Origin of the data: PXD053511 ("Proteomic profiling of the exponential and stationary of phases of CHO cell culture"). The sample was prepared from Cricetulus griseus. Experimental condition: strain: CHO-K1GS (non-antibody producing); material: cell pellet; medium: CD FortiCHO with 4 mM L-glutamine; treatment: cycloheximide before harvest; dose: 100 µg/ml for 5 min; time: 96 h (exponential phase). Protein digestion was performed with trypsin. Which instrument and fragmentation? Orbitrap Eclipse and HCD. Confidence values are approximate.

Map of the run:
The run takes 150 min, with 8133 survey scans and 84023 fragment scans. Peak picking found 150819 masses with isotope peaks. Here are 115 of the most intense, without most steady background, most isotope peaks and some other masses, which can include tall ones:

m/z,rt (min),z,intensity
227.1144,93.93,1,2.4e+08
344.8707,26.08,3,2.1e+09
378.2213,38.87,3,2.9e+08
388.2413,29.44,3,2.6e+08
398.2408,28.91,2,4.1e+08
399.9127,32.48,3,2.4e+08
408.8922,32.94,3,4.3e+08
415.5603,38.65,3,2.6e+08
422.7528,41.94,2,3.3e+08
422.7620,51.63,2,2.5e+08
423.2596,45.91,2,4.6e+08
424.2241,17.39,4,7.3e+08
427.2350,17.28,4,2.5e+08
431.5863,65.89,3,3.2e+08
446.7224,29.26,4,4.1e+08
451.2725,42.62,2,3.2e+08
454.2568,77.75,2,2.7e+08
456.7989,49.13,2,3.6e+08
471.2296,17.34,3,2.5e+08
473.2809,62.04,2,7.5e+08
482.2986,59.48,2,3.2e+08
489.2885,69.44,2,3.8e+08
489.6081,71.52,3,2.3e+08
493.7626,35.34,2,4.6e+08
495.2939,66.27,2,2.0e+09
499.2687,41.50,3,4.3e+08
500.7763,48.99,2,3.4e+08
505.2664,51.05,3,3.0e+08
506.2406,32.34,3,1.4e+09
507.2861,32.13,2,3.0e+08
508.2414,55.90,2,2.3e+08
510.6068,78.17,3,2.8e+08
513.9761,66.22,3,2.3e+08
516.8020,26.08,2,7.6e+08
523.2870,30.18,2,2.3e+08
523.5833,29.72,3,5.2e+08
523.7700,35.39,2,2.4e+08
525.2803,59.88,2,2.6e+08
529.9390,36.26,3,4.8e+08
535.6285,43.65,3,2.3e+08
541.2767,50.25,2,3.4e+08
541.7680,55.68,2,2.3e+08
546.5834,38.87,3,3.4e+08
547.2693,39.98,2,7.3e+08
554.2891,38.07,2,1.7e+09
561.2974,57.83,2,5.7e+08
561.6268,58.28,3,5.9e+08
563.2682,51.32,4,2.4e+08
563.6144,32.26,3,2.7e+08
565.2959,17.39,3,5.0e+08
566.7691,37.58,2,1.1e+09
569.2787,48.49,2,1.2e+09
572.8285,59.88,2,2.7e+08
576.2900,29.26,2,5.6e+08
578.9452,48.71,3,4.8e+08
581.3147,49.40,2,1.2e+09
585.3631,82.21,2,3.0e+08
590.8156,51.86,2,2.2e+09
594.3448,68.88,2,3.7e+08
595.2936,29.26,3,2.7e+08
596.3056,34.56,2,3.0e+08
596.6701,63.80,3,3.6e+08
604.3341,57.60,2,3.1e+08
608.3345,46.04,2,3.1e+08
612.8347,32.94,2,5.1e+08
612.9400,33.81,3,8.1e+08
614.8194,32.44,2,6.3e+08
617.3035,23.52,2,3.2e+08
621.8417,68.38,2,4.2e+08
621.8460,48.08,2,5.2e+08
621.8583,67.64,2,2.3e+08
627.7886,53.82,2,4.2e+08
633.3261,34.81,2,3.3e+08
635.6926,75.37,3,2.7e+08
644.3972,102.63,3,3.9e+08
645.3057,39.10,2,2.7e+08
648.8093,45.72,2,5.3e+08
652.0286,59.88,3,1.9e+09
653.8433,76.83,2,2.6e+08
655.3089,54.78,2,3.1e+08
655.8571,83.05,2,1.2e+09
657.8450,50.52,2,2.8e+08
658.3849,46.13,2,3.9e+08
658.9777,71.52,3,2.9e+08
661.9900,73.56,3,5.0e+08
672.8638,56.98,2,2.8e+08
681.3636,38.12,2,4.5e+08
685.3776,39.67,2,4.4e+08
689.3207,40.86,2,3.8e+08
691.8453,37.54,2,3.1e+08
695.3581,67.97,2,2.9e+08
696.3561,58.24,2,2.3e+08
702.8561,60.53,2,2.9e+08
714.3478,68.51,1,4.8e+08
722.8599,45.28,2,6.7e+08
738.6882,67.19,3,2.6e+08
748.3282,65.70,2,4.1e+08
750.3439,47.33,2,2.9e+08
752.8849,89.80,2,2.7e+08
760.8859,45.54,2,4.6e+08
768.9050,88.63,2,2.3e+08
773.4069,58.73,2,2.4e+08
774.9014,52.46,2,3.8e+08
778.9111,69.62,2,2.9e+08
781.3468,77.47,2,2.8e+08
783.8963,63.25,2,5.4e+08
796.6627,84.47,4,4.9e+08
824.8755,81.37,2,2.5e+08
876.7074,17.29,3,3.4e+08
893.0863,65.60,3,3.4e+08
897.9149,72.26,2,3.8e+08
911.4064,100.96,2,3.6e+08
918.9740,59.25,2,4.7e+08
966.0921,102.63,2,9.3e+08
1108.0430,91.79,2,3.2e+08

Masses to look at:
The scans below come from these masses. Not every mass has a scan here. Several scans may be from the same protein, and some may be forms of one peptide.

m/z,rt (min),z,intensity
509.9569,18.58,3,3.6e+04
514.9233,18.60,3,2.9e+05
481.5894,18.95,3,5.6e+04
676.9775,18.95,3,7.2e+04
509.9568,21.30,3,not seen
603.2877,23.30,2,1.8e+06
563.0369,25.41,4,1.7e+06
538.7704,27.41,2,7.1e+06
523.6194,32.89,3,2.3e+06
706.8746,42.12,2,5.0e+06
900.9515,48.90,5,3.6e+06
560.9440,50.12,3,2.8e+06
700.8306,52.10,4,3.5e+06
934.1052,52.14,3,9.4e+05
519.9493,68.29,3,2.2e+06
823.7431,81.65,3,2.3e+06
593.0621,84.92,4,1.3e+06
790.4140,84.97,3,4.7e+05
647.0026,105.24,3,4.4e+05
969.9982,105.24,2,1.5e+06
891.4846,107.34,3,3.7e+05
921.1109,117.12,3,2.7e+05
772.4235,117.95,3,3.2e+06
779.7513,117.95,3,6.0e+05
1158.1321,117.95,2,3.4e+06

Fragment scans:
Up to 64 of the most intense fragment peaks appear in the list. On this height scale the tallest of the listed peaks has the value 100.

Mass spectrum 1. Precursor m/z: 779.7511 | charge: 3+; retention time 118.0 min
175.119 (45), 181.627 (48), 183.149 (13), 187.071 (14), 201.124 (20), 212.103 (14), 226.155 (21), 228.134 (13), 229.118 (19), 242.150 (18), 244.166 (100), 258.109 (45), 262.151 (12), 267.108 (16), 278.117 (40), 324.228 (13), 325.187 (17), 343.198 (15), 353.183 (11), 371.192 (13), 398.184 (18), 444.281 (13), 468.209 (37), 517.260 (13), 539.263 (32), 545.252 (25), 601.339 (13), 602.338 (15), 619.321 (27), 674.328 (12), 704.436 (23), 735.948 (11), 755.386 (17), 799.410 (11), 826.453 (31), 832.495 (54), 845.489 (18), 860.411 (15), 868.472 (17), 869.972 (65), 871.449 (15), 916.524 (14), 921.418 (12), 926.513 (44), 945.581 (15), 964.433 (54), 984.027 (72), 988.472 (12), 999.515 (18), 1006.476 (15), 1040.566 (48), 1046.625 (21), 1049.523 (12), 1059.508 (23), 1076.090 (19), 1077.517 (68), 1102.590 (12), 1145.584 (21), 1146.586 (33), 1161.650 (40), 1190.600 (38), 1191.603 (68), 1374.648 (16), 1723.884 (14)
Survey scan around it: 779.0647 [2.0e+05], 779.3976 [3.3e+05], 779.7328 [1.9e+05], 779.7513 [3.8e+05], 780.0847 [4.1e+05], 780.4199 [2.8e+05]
Ions assigned: none made
Plausible peptides: no peptide assigned

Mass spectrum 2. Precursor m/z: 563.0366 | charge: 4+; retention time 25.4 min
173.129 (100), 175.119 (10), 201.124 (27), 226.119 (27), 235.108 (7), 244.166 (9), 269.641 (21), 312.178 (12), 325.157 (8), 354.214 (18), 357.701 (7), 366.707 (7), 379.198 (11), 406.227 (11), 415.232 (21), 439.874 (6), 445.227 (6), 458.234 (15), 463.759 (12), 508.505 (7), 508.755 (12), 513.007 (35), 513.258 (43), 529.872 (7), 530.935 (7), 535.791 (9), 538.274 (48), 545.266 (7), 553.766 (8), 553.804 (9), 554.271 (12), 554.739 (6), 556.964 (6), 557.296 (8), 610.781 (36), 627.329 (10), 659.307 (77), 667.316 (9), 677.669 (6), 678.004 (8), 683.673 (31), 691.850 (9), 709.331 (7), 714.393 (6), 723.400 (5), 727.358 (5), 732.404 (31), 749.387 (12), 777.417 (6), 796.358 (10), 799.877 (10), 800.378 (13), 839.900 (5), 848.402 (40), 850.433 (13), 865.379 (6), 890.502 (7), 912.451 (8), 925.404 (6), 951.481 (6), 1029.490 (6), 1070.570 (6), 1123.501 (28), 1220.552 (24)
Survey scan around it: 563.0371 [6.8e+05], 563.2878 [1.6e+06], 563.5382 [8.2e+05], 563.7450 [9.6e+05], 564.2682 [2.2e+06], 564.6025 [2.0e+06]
Ions assigned:
a2: 173.129
y1: 175.119
b2: 201.124
PQ internal: 226.119
y4++: 269.641
y2: 312.178
y5-H2O++: 325.157
PQK internal: 354.214
PPPS internal: 379.198
y11+++: 439.874
y18++++: 513.007
y18++++ M+1: 513.258
y4: 538.274
y10++: 610.781
y11++: 659.307
y5: 667.316
y18+++: 683.673
y6: 796.358
y14++: 799.877
y14++ M+1: 800.378
y15++: 848.402
y16++: 912.451
y7: 925.404
b19-NH3++: 1029.490
y9: 1123.501
y10: 1220.552
Plausible peptides:
  TVPQKPPPSPPPTEEEPEHR | 0.99
Protein: Endoplasmic reticulum lectin (H671_1g1553, A0A061IMM8)

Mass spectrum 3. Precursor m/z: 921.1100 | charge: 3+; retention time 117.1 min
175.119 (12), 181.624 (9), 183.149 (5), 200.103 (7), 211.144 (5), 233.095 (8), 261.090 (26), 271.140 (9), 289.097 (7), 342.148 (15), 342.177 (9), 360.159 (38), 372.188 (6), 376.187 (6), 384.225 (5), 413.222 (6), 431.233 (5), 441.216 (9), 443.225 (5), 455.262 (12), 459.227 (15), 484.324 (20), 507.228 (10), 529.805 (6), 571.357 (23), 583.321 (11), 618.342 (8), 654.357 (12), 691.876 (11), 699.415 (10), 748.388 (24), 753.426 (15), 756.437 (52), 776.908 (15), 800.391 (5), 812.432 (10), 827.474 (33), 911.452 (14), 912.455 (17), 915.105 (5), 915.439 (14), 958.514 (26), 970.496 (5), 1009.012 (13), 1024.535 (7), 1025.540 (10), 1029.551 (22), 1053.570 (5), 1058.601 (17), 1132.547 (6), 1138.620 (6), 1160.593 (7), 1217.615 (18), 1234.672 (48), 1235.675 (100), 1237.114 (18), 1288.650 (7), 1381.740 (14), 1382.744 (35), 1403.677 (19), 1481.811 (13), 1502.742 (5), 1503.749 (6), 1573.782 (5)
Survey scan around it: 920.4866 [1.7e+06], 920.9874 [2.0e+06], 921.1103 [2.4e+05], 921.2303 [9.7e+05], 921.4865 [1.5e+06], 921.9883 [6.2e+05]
Ions assigned: none made
Plausible peptides: no reliable match

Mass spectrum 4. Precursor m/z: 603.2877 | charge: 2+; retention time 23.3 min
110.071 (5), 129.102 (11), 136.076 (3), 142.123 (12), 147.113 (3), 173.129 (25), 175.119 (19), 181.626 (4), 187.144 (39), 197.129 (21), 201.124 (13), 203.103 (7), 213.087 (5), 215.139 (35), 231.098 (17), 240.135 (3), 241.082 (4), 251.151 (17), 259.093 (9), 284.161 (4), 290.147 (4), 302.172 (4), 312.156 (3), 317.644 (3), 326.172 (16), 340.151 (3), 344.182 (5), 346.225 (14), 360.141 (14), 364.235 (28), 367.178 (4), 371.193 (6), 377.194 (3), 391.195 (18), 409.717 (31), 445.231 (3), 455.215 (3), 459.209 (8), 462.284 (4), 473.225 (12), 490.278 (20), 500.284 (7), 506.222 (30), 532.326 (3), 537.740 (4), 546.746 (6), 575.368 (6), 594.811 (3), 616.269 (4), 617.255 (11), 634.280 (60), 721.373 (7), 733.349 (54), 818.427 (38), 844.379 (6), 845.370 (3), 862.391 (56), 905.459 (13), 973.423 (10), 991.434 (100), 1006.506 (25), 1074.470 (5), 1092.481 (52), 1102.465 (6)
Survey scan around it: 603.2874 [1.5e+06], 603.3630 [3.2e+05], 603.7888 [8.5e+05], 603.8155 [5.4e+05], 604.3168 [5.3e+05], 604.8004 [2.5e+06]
Ions assigned:
y1: 175.119
a2: 187.144
b2-H2O: 197.129
TE-CO internal: 203.103
TE-H2O internal: 213.087
b2: 215.139
TE internal: 231.098
EE-H2O internal: 241.082
EE internal: 259.093
y2: 290.147
y5++: 317.644
b3-H2O: 326.172
b3: 344.182
TEE internal: 360.141
y6++: 367.178
y3: 391.195
a4: 445.231
b4-H2O: 455.215
TEEV internal: 459.209
b4: 473.225
y4: 506.222
y9-H2O++: 537.740
y9++: 546.746
y5-H2O: 616.269
y5-NH3: 617.255
y5: 634.280
y6: 733.349
y7-H2O: 844.379
y7-NH3: 845.370
y7: 862.391
y8-H2O: 973.423
y8: 991.434
y9-H2O: 1074.470
y9: 1092.481
Plausible peptides:
  ITEEVQDTDR | 0.99
Protein: Endoplasmic reticulum lectin (H671_1g1553, A0A061IMM8)

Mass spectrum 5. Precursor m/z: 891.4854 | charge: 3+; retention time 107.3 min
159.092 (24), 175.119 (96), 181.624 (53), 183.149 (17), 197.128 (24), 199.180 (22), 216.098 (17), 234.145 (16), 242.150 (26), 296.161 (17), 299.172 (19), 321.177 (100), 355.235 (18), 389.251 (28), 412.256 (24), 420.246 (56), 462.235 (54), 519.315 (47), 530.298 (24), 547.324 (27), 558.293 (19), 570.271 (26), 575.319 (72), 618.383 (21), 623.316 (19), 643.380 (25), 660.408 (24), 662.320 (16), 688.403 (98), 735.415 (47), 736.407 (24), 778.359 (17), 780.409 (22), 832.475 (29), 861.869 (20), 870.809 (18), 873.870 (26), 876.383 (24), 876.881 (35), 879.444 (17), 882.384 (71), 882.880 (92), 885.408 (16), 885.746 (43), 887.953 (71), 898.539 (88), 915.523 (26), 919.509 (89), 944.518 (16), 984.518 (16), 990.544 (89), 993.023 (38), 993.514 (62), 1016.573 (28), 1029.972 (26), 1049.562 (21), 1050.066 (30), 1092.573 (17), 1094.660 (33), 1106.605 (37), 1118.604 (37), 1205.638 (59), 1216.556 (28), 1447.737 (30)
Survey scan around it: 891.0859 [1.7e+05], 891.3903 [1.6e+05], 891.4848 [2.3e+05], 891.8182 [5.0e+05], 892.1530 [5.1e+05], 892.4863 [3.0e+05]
Ions assigned:
PV internal: 197.128
QS internal: 216.098
y2: 234.145
IQ internal: 242.150
GIQ internal: 299.172
y3: 321.177
IQI internal: 355.235
GIQI internal: 412.256
y4: 420.246
b4: 462.235
y5: 519.315
a5: 547.324
b5-NH3: 558.293
PVMGGQ internal: 570.271
b5: 575.319
y6: 618.383
a6: 660.408
b6: 688.403
y8: 832.475
y18-NH3++: 879.444
y18++: 887.953
b8: 898.539
y9: 919.509
y20-NH3++: 984.518
y10: 990.544
y20++: 993.023
y21++: 1049.562
y21++ M+1: 1050.066
b10: 1094.660
y11: 1118.604
y12: 1205.638
y15: 1447.737
Plausible peptides:
  YGIQILPLPVMGGQSQASDVVVVSSK | 0.99
Protein: Endoplasmic reticulum lectin (H671_1g1553, A0A061IMM8)

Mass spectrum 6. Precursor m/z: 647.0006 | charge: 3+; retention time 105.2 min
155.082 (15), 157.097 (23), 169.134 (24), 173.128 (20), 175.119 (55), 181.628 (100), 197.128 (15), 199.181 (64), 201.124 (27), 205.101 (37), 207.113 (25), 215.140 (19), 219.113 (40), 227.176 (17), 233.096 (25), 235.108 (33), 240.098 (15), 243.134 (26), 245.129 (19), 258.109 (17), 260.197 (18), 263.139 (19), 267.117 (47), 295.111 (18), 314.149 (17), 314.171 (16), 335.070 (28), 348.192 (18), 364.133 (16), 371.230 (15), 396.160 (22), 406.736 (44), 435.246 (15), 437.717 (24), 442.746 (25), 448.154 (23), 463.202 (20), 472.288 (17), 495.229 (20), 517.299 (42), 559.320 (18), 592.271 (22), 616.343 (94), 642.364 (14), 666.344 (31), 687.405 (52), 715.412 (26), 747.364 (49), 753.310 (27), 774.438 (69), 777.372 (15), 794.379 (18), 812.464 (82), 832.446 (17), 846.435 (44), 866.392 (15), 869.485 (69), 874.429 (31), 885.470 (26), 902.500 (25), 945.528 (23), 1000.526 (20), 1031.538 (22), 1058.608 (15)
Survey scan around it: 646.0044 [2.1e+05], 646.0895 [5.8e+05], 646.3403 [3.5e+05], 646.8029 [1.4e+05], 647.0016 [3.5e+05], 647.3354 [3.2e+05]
Ions assigned:
y1: 175.119
a2: 205.101
b2: 233.096
b3: 396.160
y8++: 406.736
y9++: 435.246
PFSM internal: 463.202
y4: 472.288
b4: 495.229
y5: 559.320
y6: 616.343
y13++: 666.344
y7: 715.412
y8: 812.464
y9: 869.485
y10: 1000.526
Plausible peptides:
  TMYVLPFSMGPVGSPLSR | 0.99
Protein: Phosphoenolpyruvate carboxykinase [GTP], mitochondrial (A0A8C2QNK4)
Likely interfering peptide: YMSVIAELEQSGLGAELK (3+), giving y2 260.197, b2 295.111, y5 517.299, y7 687.405, y8 774.438, b7 794.379, y9 902.500, y10 1031.538

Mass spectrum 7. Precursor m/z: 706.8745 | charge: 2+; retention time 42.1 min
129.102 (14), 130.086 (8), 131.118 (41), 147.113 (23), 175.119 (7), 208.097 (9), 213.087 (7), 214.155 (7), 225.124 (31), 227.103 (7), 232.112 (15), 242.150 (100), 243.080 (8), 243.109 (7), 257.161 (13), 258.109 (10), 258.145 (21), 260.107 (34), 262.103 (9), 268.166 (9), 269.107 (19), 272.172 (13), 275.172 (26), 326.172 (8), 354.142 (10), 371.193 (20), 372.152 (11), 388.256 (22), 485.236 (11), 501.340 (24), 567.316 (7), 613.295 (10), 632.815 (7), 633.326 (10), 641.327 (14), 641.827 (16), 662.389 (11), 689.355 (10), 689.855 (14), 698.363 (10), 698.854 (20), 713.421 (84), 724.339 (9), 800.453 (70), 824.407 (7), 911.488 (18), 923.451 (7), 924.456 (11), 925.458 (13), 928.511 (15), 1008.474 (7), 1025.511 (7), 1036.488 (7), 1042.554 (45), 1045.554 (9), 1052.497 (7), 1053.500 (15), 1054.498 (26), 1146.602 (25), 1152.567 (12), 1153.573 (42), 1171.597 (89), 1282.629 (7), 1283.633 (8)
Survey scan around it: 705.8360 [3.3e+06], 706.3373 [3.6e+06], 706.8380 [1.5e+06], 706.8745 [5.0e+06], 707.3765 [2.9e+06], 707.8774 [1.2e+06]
Ions assigned:
y1-H2O: 129.102
y1-NH3: 130.086
y1: 147.113
PD internal: 213.087
a2: 214.155
b2-NH3: 225.124
b2: 242.150
NQ internal: 243.109
y2-H2O: 257.161
QE internal: 258.109
y2-NH3: 258.145
y2: 275.172
PDL internal: 326.172
QEN-H2O internal: 354.142
b3: 371.193
QEN internal: 372.152
y3: 388.256
b4: 485.236
y4: 501.340
PDLLQ internal: 567.316
b5: 613.295
y11-H2O++: 641.327
y11-H2O++ M+1: 641.827
p-NH3++: 698.363
y6: 713.421
y7: 800.453
y8-NH3: 911.488
y8: 928.511
b9-NH3: 1008.474
y9: 1042.554
y10: 1171.597
y11-NH3: 1282.629
y11-NH3 M+1: 1283.633
Plausible peptides:
  LQENQSPDLLQK | 0.99
Protein: Endoplasmic reticulum lectin (H671_1g1553, A0A061IMM8)

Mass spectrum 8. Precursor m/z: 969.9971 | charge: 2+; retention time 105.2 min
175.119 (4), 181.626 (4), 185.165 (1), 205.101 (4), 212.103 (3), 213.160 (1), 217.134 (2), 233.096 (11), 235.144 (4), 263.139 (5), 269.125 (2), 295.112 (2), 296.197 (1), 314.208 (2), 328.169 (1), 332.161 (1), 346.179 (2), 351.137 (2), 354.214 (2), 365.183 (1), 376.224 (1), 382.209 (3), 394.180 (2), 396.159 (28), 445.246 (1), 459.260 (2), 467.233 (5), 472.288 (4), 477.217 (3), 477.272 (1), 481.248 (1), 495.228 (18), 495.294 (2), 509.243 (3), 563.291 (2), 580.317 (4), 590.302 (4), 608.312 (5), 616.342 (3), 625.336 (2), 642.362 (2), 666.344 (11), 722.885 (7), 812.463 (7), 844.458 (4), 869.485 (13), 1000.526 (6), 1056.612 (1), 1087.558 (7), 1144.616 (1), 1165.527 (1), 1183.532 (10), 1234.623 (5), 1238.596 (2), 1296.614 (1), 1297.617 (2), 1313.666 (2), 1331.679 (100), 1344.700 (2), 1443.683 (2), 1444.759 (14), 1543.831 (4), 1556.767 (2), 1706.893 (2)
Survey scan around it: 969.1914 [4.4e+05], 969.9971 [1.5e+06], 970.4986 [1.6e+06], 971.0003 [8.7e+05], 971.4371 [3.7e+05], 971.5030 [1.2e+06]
The same neutral mass as scan 6, in a different charge state and at about the same time. Shared peaks include scan 6's b4, y1, y4, y6, y8, y9, y10 and y13++.
Ions assigned:
y1: 175.119
VL-CO internal: 185.165
a2: 205.101
VL internal: 213.160
b2: 233.096
YV-CO internal: 235.144
YV internal: 263.139
MY internal: 295.112
PFS internal: 332.161
YVL internal: 376.224
MYV internal: 394.180
b3: 396.159
LPFS internal: 445.246
a4: 467.233
y4: 472.288
b4-H2O: 477.217
b4: 495.228
a5: 580.317
b5-H2O: 590.302
b5: 608.312
y6: 616.342
y13++: 666.344
y14++: 722.885
y8: 812.463
y9: 869.485
y10: 1000.526
y11: 1087.558
y12: 1234.623
y13-H2O: 1313.666
y13: 1331.679
y14: 1444.759
y15: 1543.831
y16: 1706.893
Plausible peptides:
  TMYVLPFSMGPVGSPLSR | 0.99
Protein: Phosphoenolpyruvate carboxykinase [GTP], mitochondrial (A0A8C2QNK4)

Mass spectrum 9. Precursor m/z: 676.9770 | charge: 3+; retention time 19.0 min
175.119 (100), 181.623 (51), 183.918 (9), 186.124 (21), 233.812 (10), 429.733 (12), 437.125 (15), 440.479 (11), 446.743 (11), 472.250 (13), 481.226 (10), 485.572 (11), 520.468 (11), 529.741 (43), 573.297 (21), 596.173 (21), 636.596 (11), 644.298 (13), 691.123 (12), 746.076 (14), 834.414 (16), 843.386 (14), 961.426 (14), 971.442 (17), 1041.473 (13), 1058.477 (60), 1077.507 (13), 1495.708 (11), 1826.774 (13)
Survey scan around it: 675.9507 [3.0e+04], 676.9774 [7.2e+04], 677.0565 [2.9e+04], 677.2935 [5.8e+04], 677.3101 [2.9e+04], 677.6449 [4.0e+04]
Ions assigned:
y1: 175.119
b2: 186.124
y4: 472.250
y10++: 529.741
y5: 573.297
b8: 843.386
y9: 961.426
b9: 971.442
y10: 1058.477
y17-NH3: 1826.774
Plausible peptides:
  GKPSTDQEQPGDDTTEAPR | 0.90
Protein: Endoplasmic reticulum lectin (H671_1g1553, A0A061IMM8)

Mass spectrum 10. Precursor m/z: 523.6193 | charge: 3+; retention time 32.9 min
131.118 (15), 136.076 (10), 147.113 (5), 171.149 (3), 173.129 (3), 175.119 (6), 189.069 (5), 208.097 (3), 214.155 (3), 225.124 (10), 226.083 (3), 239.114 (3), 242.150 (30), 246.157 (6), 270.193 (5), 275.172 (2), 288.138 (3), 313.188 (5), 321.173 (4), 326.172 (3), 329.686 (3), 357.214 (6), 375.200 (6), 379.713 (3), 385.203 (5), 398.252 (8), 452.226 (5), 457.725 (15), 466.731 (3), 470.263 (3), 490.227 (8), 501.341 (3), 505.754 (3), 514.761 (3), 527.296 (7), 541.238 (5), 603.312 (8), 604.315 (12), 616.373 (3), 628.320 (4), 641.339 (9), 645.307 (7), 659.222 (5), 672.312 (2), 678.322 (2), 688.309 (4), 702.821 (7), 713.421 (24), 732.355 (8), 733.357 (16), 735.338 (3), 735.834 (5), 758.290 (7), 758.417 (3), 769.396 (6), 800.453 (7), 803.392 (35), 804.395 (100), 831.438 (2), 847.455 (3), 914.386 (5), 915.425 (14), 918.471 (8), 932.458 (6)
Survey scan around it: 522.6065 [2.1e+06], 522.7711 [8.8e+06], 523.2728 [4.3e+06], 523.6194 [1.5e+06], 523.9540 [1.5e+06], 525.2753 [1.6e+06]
Against scan 7, the neutral mass is about 156.10 Da heavier. The peaks in common include scan 7's y1, y2, y4, y6 and y7. Moved by the same mass: that scan's b2 to 398.252 (b3 here), b3 to 527.296 (b4 here), b4 to 641.339 (b5 here), b5 to 769.396 (b6 here).
Ions assigned:
y1: 147.113
b2: 270.193
y2: 275.172
b5++: 321.173
y6++: 357.214
b6++: 385.203
b3: 398.252
y4: 501.341
b4: 527.296
y5: 616.373
b5: 641.339
y6: 713.421
b6: 769.396
y7: 800.453
Plausible peptides:
  RLQENQSPDLLQK | 0.99
Protein: Endoplasmic reticulum lectin (H671_1g1553, A0A061IMM8)
Likely interfering peptide: LQAELDEAR (2+), giving y1 175.119, b2 242.150, y2 246.157, b3 313.188, y3 375.200, y4 490.227, y5 603.312, y6 732.355, y7 803.392

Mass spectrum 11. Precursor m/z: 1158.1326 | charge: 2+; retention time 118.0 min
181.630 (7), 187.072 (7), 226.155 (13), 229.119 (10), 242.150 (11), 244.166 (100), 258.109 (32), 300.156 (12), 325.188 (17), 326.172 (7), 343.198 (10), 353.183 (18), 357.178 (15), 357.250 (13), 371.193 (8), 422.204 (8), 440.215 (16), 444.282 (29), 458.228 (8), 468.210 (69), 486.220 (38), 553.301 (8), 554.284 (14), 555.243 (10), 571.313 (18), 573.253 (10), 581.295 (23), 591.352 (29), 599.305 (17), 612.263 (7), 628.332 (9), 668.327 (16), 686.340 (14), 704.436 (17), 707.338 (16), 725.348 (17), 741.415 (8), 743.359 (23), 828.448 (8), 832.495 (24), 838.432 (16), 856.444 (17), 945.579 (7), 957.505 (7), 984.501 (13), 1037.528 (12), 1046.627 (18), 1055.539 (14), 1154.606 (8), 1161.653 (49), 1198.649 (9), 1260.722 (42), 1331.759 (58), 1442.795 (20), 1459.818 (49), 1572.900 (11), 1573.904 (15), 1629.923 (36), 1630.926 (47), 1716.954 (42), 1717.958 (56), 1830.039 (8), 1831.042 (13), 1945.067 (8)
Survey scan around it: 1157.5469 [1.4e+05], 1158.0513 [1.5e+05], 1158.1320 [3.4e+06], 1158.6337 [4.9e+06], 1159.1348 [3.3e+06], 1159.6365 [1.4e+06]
Ions assigned:
b2: 187.072
y2-H2O: 226.155
LD internal: 229.119
LQ internal: 242.150
y2: 244.166
b3: 258.109
ALD internal: 300.156
a4: 343.198
b4-H2O: 353.183
GALD internal: 357.178
y3: 357.250
b4: 371.193
y4: 444.282
a5: 458.228
b5-H2O: 468.210
b5: 486.220
a6: 571.313
b6-H2O: 581.295
y5: 591.352
b6: 599.305
b7-H2O: 668.327
b7: 686.340
y6: 704.436
b8-H2O: 725.348
b8: 743.359
a9: 828.448
y7: 832.495
b9-H2O: 838.432
b9: 856.444
y8: 945.579
b10: 984.501
b11-H2O: 1037.528
y9: 1046.627
b11: 1055.539
b12: 1154.606
y10: 1161.653
y11: 1260.722
y12: 1331.759
y13-NH3: 1442.795
y13: 1459.818
y14: 1572.900
y14 M+1: 1573.904
y15: 1629.923
y15 M+1: 1630.926
y16: 1716.954
y16 M+1: 1717.958
y17: 1830.039
y17 M+1: 1831.042
y18: 1945.067
Plausible peptides:
  EGALDLSGLQAVDTIQLFSIPK | 0.99
Protein: Phosphoenolpyruvate carboxykinase [GTP], mitochondrial (A0A8C2QNK4)

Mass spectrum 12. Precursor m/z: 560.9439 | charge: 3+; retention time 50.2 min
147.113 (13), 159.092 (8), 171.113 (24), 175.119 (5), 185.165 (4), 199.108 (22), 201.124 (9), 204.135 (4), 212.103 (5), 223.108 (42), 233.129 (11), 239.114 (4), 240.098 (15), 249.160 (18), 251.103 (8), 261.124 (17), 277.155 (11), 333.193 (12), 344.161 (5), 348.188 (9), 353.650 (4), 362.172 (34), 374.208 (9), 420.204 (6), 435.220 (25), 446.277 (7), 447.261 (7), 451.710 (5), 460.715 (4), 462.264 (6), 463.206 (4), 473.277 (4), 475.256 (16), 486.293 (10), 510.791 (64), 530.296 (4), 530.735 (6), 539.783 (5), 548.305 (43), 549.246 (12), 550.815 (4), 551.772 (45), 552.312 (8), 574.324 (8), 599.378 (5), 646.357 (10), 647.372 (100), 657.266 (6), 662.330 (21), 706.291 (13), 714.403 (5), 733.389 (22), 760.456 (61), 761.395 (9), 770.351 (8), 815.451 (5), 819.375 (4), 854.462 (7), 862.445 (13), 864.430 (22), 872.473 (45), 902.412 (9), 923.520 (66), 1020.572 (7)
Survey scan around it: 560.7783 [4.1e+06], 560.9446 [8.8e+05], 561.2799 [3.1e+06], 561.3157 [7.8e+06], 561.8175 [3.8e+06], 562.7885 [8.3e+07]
Ions assigned:
y1: 175.119
b7++: 353.650
y3: 420.204
b9-H2O++: 451.710
b9++: 460.715
b5: 463.206
y4: 549.246
y5: 662.330
b7: 706.291
y6: 761.395
b8: 819.375
y7: 862.445
b9-H2O: 902.412
Plausible peptides:
  HGGPNQDLTVLEMNR | 0.90
Protein: Endoplasmic reticulum lectin (H671_1g1553, A0A061IMM8)
Likely interfering peptide: TPYIVLSGSGK (2+), giving y1 147.113, b2 199.108, y2 204.135, y4 348.188, b3 362.172, y5 435.220, b4 475.256, y6 548.305, b5 574.324, y7 647.372, y8 760.456, y9 923.520, y10 1020.572

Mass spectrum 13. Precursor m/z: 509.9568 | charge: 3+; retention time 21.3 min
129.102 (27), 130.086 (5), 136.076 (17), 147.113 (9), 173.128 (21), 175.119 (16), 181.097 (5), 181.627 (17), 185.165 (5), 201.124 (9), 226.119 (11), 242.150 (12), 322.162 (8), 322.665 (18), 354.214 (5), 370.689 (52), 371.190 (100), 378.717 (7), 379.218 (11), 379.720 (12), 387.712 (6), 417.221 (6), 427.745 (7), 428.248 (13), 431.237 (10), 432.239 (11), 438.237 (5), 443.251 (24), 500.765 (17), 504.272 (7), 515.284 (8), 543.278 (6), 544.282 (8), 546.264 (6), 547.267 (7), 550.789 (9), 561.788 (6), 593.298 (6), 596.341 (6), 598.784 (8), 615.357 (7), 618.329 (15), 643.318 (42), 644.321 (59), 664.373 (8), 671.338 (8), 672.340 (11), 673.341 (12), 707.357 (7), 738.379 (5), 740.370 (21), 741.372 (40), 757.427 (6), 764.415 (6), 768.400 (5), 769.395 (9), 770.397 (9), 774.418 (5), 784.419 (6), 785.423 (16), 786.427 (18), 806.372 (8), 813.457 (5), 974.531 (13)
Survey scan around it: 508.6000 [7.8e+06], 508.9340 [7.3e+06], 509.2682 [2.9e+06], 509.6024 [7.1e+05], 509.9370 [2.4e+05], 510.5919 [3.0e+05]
Ions assigned:
y1-H2O: 129.102
y1-NH3: 130.086
y1: 147.113
a2: 173.128
b2: 201.124
y13+++: 443.251
y6: 596.341
y13++: 664.373
y10: 974.531
Plausible peptides:
  TVPQKPPPSPPPTGK | 0.90
Protein: a variant or close relative of Endoplasmic reticulum lectin (H671_1g1553, A0A061IMM8)

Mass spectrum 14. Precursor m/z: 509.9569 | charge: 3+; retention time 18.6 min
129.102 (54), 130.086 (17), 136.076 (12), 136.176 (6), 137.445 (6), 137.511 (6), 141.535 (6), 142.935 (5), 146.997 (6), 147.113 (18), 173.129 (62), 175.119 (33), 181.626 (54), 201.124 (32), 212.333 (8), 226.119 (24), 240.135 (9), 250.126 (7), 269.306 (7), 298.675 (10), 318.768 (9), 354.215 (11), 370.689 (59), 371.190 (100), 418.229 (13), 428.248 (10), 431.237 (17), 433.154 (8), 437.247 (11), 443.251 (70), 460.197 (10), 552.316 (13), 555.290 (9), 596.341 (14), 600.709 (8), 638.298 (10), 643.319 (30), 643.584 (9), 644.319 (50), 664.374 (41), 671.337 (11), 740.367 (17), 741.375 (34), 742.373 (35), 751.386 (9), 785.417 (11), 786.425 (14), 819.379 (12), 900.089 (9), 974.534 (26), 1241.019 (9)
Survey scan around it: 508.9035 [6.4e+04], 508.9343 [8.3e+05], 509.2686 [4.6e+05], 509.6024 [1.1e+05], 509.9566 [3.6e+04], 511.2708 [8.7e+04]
Same precursor as scan 13, but 3 min earlier. Recurring here: scan 13's b2, y1, y6, y10, y13++ and y13+++.
Ions assigned:
y1-H2O: 129.102
y1-NH3: 130.086
y1: 147.113
a2: 173.129
b2: 201.124
y6++: 298.675
PQK internal: 354.215
y13+++: 443.251
y6: 596.341
y13++: 664.374
y10: 974.534
Plausible peptides:
  TVPQKPPPSPPPTGK | 0.90
Protein: a variant or close relative of Endoplasmic reticulum lectin (H671_1g1553, A0A061IMM8)

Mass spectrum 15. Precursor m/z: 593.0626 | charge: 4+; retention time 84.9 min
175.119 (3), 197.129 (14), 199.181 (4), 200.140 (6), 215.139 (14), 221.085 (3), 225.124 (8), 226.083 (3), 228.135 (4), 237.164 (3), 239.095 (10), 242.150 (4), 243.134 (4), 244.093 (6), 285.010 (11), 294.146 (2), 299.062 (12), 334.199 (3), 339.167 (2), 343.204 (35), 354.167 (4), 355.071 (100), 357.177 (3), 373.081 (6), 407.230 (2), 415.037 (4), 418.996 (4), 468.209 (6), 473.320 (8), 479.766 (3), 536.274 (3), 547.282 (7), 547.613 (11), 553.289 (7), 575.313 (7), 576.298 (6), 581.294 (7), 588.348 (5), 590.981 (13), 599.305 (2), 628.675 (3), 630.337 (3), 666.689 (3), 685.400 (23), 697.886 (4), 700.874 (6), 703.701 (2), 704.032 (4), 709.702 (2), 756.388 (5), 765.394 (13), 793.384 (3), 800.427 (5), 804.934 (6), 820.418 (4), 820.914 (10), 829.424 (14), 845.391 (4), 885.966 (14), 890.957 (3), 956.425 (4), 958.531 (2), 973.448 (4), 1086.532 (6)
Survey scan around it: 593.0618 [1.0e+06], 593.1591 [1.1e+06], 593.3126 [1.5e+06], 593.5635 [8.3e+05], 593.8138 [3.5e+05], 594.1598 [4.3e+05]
Ions assigned:
y3-NH3++: 200.140
a2: 215.139
b2-H2O: 225.124
EN-H2O internal: 226.083
NI internal: 228.135
y4++: 237.164
IQ internal: 242.150
b2: 243.134
EN internal: 244.093
y6-H2O++: 334.199
LEN-H2O internal: 339.167
y6++: 343.204
b3-H2O: 354.167
LEN internal: 357.177
b4-H2O: 468.209
y4: 473.320
y14+++: 553.289
b5-H2O: 581.294
y5: 588.348
y15+++: 590.981
b5: 599.305
y16+++: 628.675
y17+++: 666.689
y6: 685.400
y12++: 700.874
y18+++: 709.702
y13-H2O++: 756.388
y13++: 765.394
y7: 800.427
y14-H2O++: 820.418
y14-NH3++: 820.914
y14++: 829.424
y15++: 885.966
Plausible peptides:
  ELENIIQETEKELDPDGLRK | 0.99
Protein: Endoplasmic reticulum lectin (H671_1g1553, A0A061IMM8)

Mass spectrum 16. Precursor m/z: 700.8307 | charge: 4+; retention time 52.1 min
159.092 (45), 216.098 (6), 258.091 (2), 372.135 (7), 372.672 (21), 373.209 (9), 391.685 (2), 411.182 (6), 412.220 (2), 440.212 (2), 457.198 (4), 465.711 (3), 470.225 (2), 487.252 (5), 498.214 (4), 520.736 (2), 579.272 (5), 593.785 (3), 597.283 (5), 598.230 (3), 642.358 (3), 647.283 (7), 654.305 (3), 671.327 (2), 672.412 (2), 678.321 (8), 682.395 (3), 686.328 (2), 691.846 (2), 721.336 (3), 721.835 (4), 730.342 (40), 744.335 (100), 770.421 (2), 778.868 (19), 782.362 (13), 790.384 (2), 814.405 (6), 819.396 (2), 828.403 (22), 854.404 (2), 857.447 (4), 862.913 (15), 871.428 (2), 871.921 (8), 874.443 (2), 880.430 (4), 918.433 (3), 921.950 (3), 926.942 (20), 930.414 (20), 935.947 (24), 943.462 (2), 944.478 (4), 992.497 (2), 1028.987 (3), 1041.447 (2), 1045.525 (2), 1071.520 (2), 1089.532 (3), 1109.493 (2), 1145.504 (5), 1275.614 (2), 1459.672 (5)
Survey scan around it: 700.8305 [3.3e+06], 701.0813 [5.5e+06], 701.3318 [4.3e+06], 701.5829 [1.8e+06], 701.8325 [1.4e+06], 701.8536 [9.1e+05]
Ions assigned:
immonium W: 159.092
SQ internal: 216.098
PC(+57.02) internal: 258.091
PC(+57.02)N internal: 372.135
y6++: 372.672
y3: 373.209
b7++: 391.685
b3: 411.182
PVSQ internal: 412.220
b8++: 440.212
y7-NH3++: 457.198
y7++: 465.711
y4-NH3: 470.225
y4: 487.252
b4: 498.214
y8-H2O++: 520.736
b5-H2O: 579.272
b5: 597.283
PC(+57.02)NPE internal: 598.230
y5: 647.283
b6: 654.305
b19+++: 686.328
b14-H2O++: 721.336
b14-NH3++: 721.835
b14++: 730.342
y6: 744.335
b15++: 778.868
b7: 782.362
b16-H2O++: 819.396
b16++: 828.403
b17-H2O++: 862.913
b17++: 871.921
b18-H2O++: 926.942
y7: 930.414
b18++: 935.947
b9: 992.497
b19++: 1028.987
y8-NH3: 1041.447
y9: 1145.504
b14: 1459.672
Plausible peptides:
  C(+57.02)LHSVGQPLTGHGDPVSQWPC(+57.02)NPEK | 0.99
Protein: Phosphoenolpyruvate carboxykinase [GTP], mitochondrial (A0A8C2QNK4)
Likely interfering peptide: KEAAWAITNATSGGTPEQIR (3+), giving y5 642.358, b7 770.421, y8 857.447, y9 944.478, y10 1045.525

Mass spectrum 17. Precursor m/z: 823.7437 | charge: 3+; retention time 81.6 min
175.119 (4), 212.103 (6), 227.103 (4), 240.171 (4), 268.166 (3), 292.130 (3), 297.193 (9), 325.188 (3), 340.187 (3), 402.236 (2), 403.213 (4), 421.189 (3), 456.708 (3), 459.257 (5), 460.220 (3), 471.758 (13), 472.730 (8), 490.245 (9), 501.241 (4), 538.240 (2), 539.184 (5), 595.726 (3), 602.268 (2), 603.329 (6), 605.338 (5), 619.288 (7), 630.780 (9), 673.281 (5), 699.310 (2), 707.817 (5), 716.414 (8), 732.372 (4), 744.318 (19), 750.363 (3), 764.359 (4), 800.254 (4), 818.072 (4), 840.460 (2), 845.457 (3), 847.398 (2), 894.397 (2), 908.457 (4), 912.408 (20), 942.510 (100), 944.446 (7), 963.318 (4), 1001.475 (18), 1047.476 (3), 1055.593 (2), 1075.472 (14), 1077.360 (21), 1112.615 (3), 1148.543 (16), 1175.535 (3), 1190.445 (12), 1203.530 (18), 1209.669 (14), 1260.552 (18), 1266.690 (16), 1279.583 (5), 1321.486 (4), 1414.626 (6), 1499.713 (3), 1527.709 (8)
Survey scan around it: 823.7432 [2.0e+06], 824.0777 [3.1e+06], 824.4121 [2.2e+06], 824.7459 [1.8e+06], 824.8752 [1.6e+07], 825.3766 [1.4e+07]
Ions assigned:
y1: 175.119
GPG internal: 212.103
PE internal: 227.103
PGI internal: 268.166
YQ internal: 292.130
GPGI internal: 325.188
IPE internal: 340.187
y3: 403.213
b7++: 421.189
b8++: 456.708
PAYQ internal: 460.220
y8++: 471.758
y4: 490.245
b9++: 538.240
b10++: 602.268
y5: 603.329
y11++: 605.338
b11++: 630.780
b5: 673.281
b13-NH3++: 699.310
b13++: 707.817
y6: 716.414
b6: 744.318
b14++: 764.359
p-NH3+++: 818.072
y7: 845.457
b8-H2O: 894.397
b8: 912.408
y8: 942.510
a9: 1047.476
y9: 1055.593
b9: 1075.472
y10: 1112.615
a10: 1175.535
b10: 1203.530
y11: 1209.669
b11: 1260.552
y12: 1266.690
b13: 1414.626
a14: 1499.713
b14: 1527.709
Plausible peptides:
  EREEEAPAYQGPGIPELLSPMR | 0.99
Protein: Endoplasmic reticulum lectin (H671_1g1553, A0A061IMM8)

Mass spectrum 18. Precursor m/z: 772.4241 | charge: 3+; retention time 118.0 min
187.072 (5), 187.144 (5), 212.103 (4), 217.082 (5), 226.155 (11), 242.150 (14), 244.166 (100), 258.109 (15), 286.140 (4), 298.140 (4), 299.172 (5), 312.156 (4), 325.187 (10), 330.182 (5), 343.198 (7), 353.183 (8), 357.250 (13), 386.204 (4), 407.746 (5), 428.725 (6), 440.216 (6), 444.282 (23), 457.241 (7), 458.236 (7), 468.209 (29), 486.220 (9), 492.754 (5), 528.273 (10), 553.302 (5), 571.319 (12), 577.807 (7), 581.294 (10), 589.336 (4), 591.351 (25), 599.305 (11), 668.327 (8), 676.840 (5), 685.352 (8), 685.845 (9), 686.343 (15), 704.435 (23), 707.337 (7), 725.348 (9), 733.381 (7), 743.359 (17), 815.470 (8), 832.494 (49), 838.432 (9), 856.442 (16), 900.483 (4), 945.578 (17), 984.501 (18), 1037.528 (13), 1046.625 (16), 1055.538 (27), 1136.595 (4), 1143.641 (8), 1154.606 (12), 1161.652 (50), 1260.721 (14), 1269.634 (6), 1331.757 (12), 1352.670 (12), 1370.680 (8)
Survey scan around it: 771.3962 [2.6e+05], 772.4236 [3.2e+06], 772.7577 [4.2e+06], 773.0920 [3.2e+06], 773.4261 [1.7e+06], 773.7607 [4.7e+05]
The same neutral mass as scan 11, in a different charge state and at about the same time. Recurring here: scan 11's y5, y6, y7, y8, y9, y10, y11 and y12.
Ions assigned:
b2: 187.072
DT internal: 217.082
y2-H2O: 226.155
LQ internal: 242.150
y2: 244.166
b3: 258.109
AVD internal: 286.140
GLQ internal: 299.172
TIQ-H2O internal: 325.187
TIQ internal: 343.198
b4-H2O: 353.183
y3: 357.250
SGLQ internal: 386.204
y7-H2O++: 407.746
y4: 444.282
b5-H2O: 468.209
b5: 486.220
b6-H2O: 581.294
y5: 591.351
b6: 599.305
b7-H2O: 668.327
b7: 686.343
y6: 704.435
b8-H2O: 725.348
b8: 743.359
y15++: 815.470
y7: 832.494
b9-H2O: 838.432
b9: 856.442
y8: 945.578
b10: 984.501
b11-H2O: 1037.528
y9: 1046.625
b11: 1055.538
b12-H2O: 1136.595
y10-H2O: 1143.641
b12: 1154.606
y10: 1161.652
y11: 1260.721
b13: 1269.634
y12: 1331.757
b14-H2O: 1352.670
b14: 1370.680
Plausible peptides:
  EGALDLSGLQAVDTIQLFSIPK | 0.99
Protein: Phosphoenolpyruvate carboxykinase [GTP], mitochondrial (A0A8C2QNK4)

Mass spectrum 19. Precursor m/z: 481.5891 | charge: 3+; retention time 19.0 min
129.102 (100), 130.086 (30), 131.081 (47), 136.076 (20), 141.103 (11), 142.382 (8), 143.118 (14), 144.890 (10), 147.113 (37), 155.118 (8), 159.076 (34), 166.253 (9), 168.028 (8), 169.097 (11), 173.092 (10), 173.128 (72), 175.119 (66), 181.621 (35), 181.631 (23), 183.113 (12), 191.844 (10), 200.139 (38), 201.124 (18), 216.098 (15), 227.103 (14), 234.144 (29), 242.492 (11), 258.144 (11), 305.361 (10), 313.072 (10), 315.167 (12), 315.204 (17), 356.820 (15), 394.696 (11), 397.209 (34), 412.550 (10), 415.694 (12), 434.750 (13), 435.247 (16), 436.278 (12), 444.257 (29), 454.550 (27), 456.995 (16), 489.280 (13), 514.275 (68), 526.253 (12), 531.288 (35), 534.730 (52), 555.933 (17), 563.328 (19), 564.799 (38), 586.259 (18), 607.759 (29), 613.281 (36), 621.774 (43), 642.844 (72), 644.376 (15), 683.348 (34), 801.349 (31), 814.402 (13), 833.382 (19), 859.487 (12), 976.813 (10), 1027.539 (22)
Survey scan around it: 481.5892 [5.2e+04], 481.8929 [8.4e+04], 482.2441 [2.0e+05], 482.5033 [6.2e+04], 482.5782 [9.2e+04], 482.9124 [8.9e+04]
Ions assigned:
y1-H2O: 129.102
y1-NH3: 130.086
a2: 131.081
y1: 147.113
b2: 159.076
y2-H2O: 200.139
y2-NH3: 201.124
b3: 216.098
GVT internal: 258.144
b4: 315.167
y3: 315.204
y10++: 514.275
y11++: 564.799
y13++: 642.844
y10: 1027.539
Plausible peptides:
  SAGVTPEKGDVSPAK | 0.90
Protein: Endoplasmic reticulum lectin (H671_1g1553, A0A061IMM8)
Likely interfering peptide: ARNDESQLSPATR (3+), giving y1 175.119, y4 444.257, y5 531.288, b5 586.259, y6 644.376, b7 801.349

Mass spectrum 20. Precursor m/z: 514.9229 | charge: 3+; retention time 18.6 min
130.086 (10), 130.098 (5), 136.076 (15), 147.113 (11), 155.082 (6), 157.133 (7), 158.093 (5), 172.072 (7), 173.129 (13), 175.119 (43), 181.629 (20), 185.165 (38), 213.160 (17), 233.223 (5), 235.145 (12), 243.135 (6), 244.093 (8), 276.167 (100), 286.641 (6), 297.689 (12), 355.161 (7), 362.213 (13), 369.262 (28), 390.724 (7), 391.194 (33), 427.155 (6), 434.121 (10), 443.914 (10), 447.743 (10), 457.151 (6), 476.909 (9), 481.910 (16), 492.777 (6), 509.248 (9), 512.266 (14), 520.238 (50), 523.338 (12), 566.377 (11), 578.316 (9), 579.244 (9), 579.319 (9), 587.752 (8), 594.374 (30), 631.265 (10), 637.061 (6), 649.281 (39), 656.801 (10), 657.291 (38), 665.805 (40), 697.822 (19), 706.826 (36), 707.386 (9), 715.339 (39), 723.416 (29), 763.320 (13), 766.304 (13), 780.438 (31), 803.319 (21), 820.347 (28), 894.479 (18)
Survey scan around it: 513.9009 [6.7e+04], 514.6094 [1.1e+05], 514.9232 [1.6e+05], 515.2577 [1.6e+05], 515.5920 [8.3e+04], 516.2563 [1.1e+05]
Ions assigned:
PG internal: 155.082
y1-NH3: 158.093
GN internal: 172.072
y1: 175.119
a2: 185.165
b2: 213.160
NE internal: 244.093
y2: 276.167
b6++: 297.689
PGAE internal: 355.161
b7++: 362.213
b3: 369.262
b8++: 390.724
y3: 391.194
b9++: 447.743
p-NH3+++: 509.248
b10++: 512.266
y4: 520.238
b5: 523.338
a6: 566.377
y11-NH3++: 579.244
y11++: 587.752
b6: 594.374
y5-H2O: 631.265
y5: 649.281
y12-H2O++: 656.801
y12-NH3++: 657.291
y12++: 665.805
y13-NH3++: 706.826
y13++: 715.339
b7: 723.416
y6: 763.320
b8: 780.438
y7-NH3: 803.319
y7: 820.347
b9: 894.479
Plausible peptides:
  IVRPGAEGNEEDTR | 0.99
Protein: Endoplasmic reticulum lectin (H671_1g1553, A0A061IMM8)

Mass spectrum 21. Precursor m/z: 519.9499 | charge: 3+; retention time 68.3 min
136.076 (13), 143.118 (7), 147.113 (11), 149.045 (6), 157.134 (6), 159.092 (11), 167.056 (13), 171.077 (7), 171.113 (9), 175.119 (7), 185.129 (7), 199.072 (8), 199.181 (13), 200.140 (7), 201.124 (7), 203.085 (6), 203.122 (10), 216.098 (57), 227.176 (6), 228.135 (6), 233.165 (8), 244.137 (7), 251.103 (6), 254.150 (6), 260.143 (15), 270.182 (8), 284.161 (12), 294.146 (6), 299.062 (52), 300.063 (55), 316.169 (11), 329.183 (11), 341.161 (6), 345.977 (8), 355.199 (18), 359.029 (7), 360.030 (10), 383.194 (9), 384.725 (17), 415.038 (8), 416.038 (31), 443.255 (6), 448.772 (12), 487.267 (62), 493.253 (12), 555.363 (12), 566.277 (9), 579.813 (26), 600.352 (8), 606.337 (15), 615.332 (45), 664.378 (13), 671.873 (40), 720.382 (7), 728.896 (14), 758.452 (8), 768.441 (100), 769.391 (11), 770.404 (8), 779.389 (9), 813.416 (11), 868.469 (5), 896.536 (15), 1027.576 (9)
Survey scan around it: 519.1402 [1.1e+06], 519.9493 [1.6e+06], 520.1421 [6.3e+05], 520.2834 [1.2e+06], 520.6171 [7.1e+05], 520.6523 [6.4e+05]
Ions assigned:
y1: 147.113
LA-CO internal: 157.134
immonium W: 159.092
LA internal: 185.129
b2-NH3: 199.072
NL-CO internal: 200.140
AM internal: 203.085
b2: 216.098
NL internal: 228.135
y4++: 244.137
MK internal: 260.143
y2-NH3: 316.169
b3: 329.183
PGW internal: 341.161
b4-NH3: 383.194
y7++: 384.725
y8++: 448.772
y4: 487.267
y10++: 579.813
y5: 600.352
y11++: 615.332
y12++: 671.873
y13-NH3++: 720.382
y13++: 728.896
y7: 768.441
y8: 896.536
y9: 1027.576
Plausible peptides:
  TNLAMMKPALPGWK | 0.99
Protein: Phosphoenolpyruvate carboxykinase [GTP], mitochondrial (A0A8C2QNK4)
Likely interfering peptide: GLVYIFNGR (2+), giving b2 171.113, y1 175.119, b3 270.182, y4 493.253, y5 606.337, y7 868.469

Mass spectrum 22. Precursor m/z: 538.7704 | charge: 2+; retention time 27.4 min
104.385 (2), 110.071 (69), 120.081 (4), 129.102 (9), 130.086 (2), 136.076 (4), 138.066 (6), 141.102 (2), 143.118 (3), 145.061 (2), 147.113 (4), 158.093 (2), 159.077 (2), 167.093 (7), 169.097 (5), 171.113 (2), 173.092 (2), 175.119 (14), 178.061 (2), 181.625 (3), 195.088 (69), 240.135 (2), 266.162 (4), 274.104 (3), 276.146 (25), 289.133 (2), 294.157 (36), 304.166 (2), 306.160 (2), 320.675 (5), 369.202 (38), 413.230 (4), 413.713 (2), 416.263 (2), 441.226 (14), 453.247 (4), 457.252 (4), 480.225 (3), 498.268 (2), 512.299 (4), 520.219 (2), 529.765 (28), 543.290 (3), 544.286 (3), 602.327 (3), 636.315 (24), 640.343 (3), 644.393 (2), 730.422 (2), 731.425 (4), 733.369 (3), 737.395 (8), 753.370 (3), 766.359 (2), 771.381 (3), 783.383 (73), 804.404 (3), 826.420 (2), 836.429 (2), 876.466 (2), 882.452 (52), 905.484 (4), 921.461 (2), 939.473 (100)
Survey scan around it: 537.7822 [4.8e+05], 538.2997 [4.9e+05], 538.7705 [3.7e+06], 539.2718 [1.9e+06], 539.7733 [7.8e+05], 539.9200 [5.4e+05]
Ions assigned:
immonium H: 110.071
immonium F: 120.081
GS internal: 145.061
y1-NH3: 158.093
a2: 167.093
y1: 175.119
b2: 195.088
a3: 266.162
b3-H2O: 276.146
y2-NH3: 289.133
b3: 294.157
GVF internal: 304.166
y2: 306.160
a4: 413.230
b4: 441.226
y4: 480.225
y5-NH3: 520.219
p-H2O++: 529.765
y6: 636.315
b8-H2O: 753.370
y7-NH3: 766.359
b8: 771.381
y7: 783.383
y8: 882.452
y9-H2O: 921.461
y9: 939.473
Plausible peptides:
  HGVFVGSSMR | 0.99
Protein: Phosphoenolpyruvate carboxykinase [GTP], mitochondrial (A0A8C2QNK4)

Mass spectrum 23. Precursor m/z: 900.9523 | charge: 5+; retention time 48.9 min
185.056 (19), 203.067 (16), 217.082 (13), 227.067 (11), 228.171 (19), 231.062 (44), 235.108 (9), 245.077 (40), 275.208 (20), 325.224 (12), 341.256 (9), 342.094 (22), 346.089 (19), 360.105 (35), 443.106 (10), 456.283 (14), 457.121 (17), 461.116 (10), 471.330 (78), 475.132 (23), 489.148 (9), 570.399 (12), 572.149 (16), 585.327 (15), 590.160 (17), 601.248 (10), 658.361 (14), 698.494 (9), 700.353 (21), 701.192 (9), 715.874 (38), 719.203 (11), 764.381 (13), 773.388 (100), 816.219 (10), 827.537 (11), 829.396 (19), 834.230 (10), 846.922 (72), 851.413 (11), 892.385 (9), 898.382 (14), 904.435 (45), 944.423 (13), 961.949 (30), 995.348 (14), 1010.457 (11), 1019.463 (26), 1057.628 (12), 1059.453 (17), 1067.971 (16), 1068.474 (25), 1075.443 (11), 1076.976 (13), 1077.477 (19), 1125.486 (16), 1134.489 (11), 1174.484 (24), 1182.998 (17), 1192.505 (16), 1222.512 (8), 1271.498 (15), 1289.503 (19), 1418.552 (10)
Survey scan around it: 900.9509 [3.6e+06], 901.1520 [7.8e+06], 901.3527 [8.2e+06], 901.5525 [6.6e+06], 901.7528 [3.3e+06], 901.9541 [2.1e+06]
Ions assigned: none made
Plausible peptides: no peptide assigned

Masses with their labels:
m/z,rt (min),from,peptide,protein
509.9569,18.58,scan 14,TVPQKPPPSPPPTGK,a variant or close relative of Endoplasmic reticulum lectin (A0A061IMM8)
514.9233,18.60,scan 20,IVRPGAEGNEEDTR,Endoplasmic reticulum lectin (A0A061IMM8)
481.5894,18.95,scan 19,SAGVTPEKGDVSPAK,Endoplasmic reticulum lectin (A0A061IMM8)
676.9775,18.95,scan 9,GKPSTDQEQPGDDTTEAPR,Endoplasmic reticulum lectin (A0A061IMM8)
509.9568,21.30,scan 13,TVPQKPPPSPPPTGK,a variant or close relative of Endoplasmic reticulum lectin (A0A061IMM8)
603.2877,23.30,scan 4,ITEEVQDTDR,Endoplasmic reticulum lectin (A0A061IMM8)
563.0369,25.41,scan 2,TVPQKPPPSPPPTEEEPEHR,Endoplasmic reticulum lectin (A0A061IMM8)
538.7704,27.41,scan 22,HGVFVGSSMR,"Phosphoenolpyruvate carboxykinase [GTP], mitochondrial (A0A8C2QNK4)"
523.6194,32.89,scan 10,RLQENQSPDLLQK,Endoplasmic reticulum lectin (A0A061IMM8)
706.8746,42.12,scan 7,LQENQSPDLLQK,Endoplasmic reticulum lectin (A0A061IMM8)
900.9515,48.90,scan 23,unknown,-
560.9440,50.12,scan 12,HGGPNQDLTVLEMNR,Endoplasmic reticulum lectin (A0A061IMM8)
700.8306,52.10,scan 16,C(+57.02)LHSVGQPLTGHGDPVSQWPC(+57.02)NPEK,"Phosphoenolpyruvate carboxykinase [GTP], mitochondrial (A0A8C2QNK4)"
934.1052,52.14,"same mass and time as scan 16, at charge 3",C(+57.02)LHSVGQPLTGHGDPVSQWPC(+57.02)NPEK,"Phosphoenolpyruvate carboxykinase [GTP], mitochondrial (A0A8C2QNK4)"
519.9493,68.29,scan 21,TNLAMMKPALPGWK,"Phosphoenolpyruvate carboxykinase [GTP], mitochondrial (A0A8C2QNK4)"
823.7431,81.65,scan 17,EREEEAPAYQGPGIPELLSPMR,Endoplasmic reticulum lectin (A0A061IMM8)
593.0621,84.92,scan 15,ELENIIQETEKELDPDGLRK,Endoplasmic reticulum lectin (A0A061IMM8)
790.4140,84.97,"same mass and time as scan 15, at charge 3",ELENIIQETEKELDPDGLRK,Endoplasmic reticulum lectin (A0A061IMM8)
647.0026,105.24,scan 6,TMYVLPFSMGPVGSPLSR,"Phosphoenolpyruvate carboxykinase [GTP], mitochondrial (A0A8C2QNK4)"
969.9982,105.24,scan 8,TMYVLPFSMGPVGSPLSR,"Phosphoenolpyruvate carboxykinase [GTP], mitochondrial (A0A8C2QNK4)"
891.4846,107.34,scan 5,YGIQILPLPVMGGQSQASDVVVVSSK,Endoplasmic reticulum lectin (A0A061IMM8)
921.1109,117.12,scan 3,unknown,-
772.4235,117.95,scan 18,EGALDLSGLQAVDTIQLFSIPK,"Phosphoenolpyruvate carboxykinase [GTP], mitochondrial (A0A8C2QNK4)"
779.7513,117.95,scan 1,unknown,-
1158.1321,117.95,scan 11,EGALDLSGLQAVDTIQLFSIPK,"Phosphoenolpyruvate carboxykinase [GTP], mitochondrial (A0A8C2QNK4)"

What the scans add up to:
- Scans 2, 4, 5, 7, 9, 10, 12, 13, 14, 15, 17, 19 and 20: 12 peptides of Endoplasmic reticulum lectin (H671_1g1553, A0A061IMM8) or of its close relatives.
- Scans 6, 8, 11, 16, 18, 21 and 22: 5 peptides of Phosphoenolpyruvate carboxykinase [GTP], mitochondrial (A0A8C2QNK4). These scans cover residues 183-200, 237-261, 336-349, 497-506 and 606-627 of its 667 residues.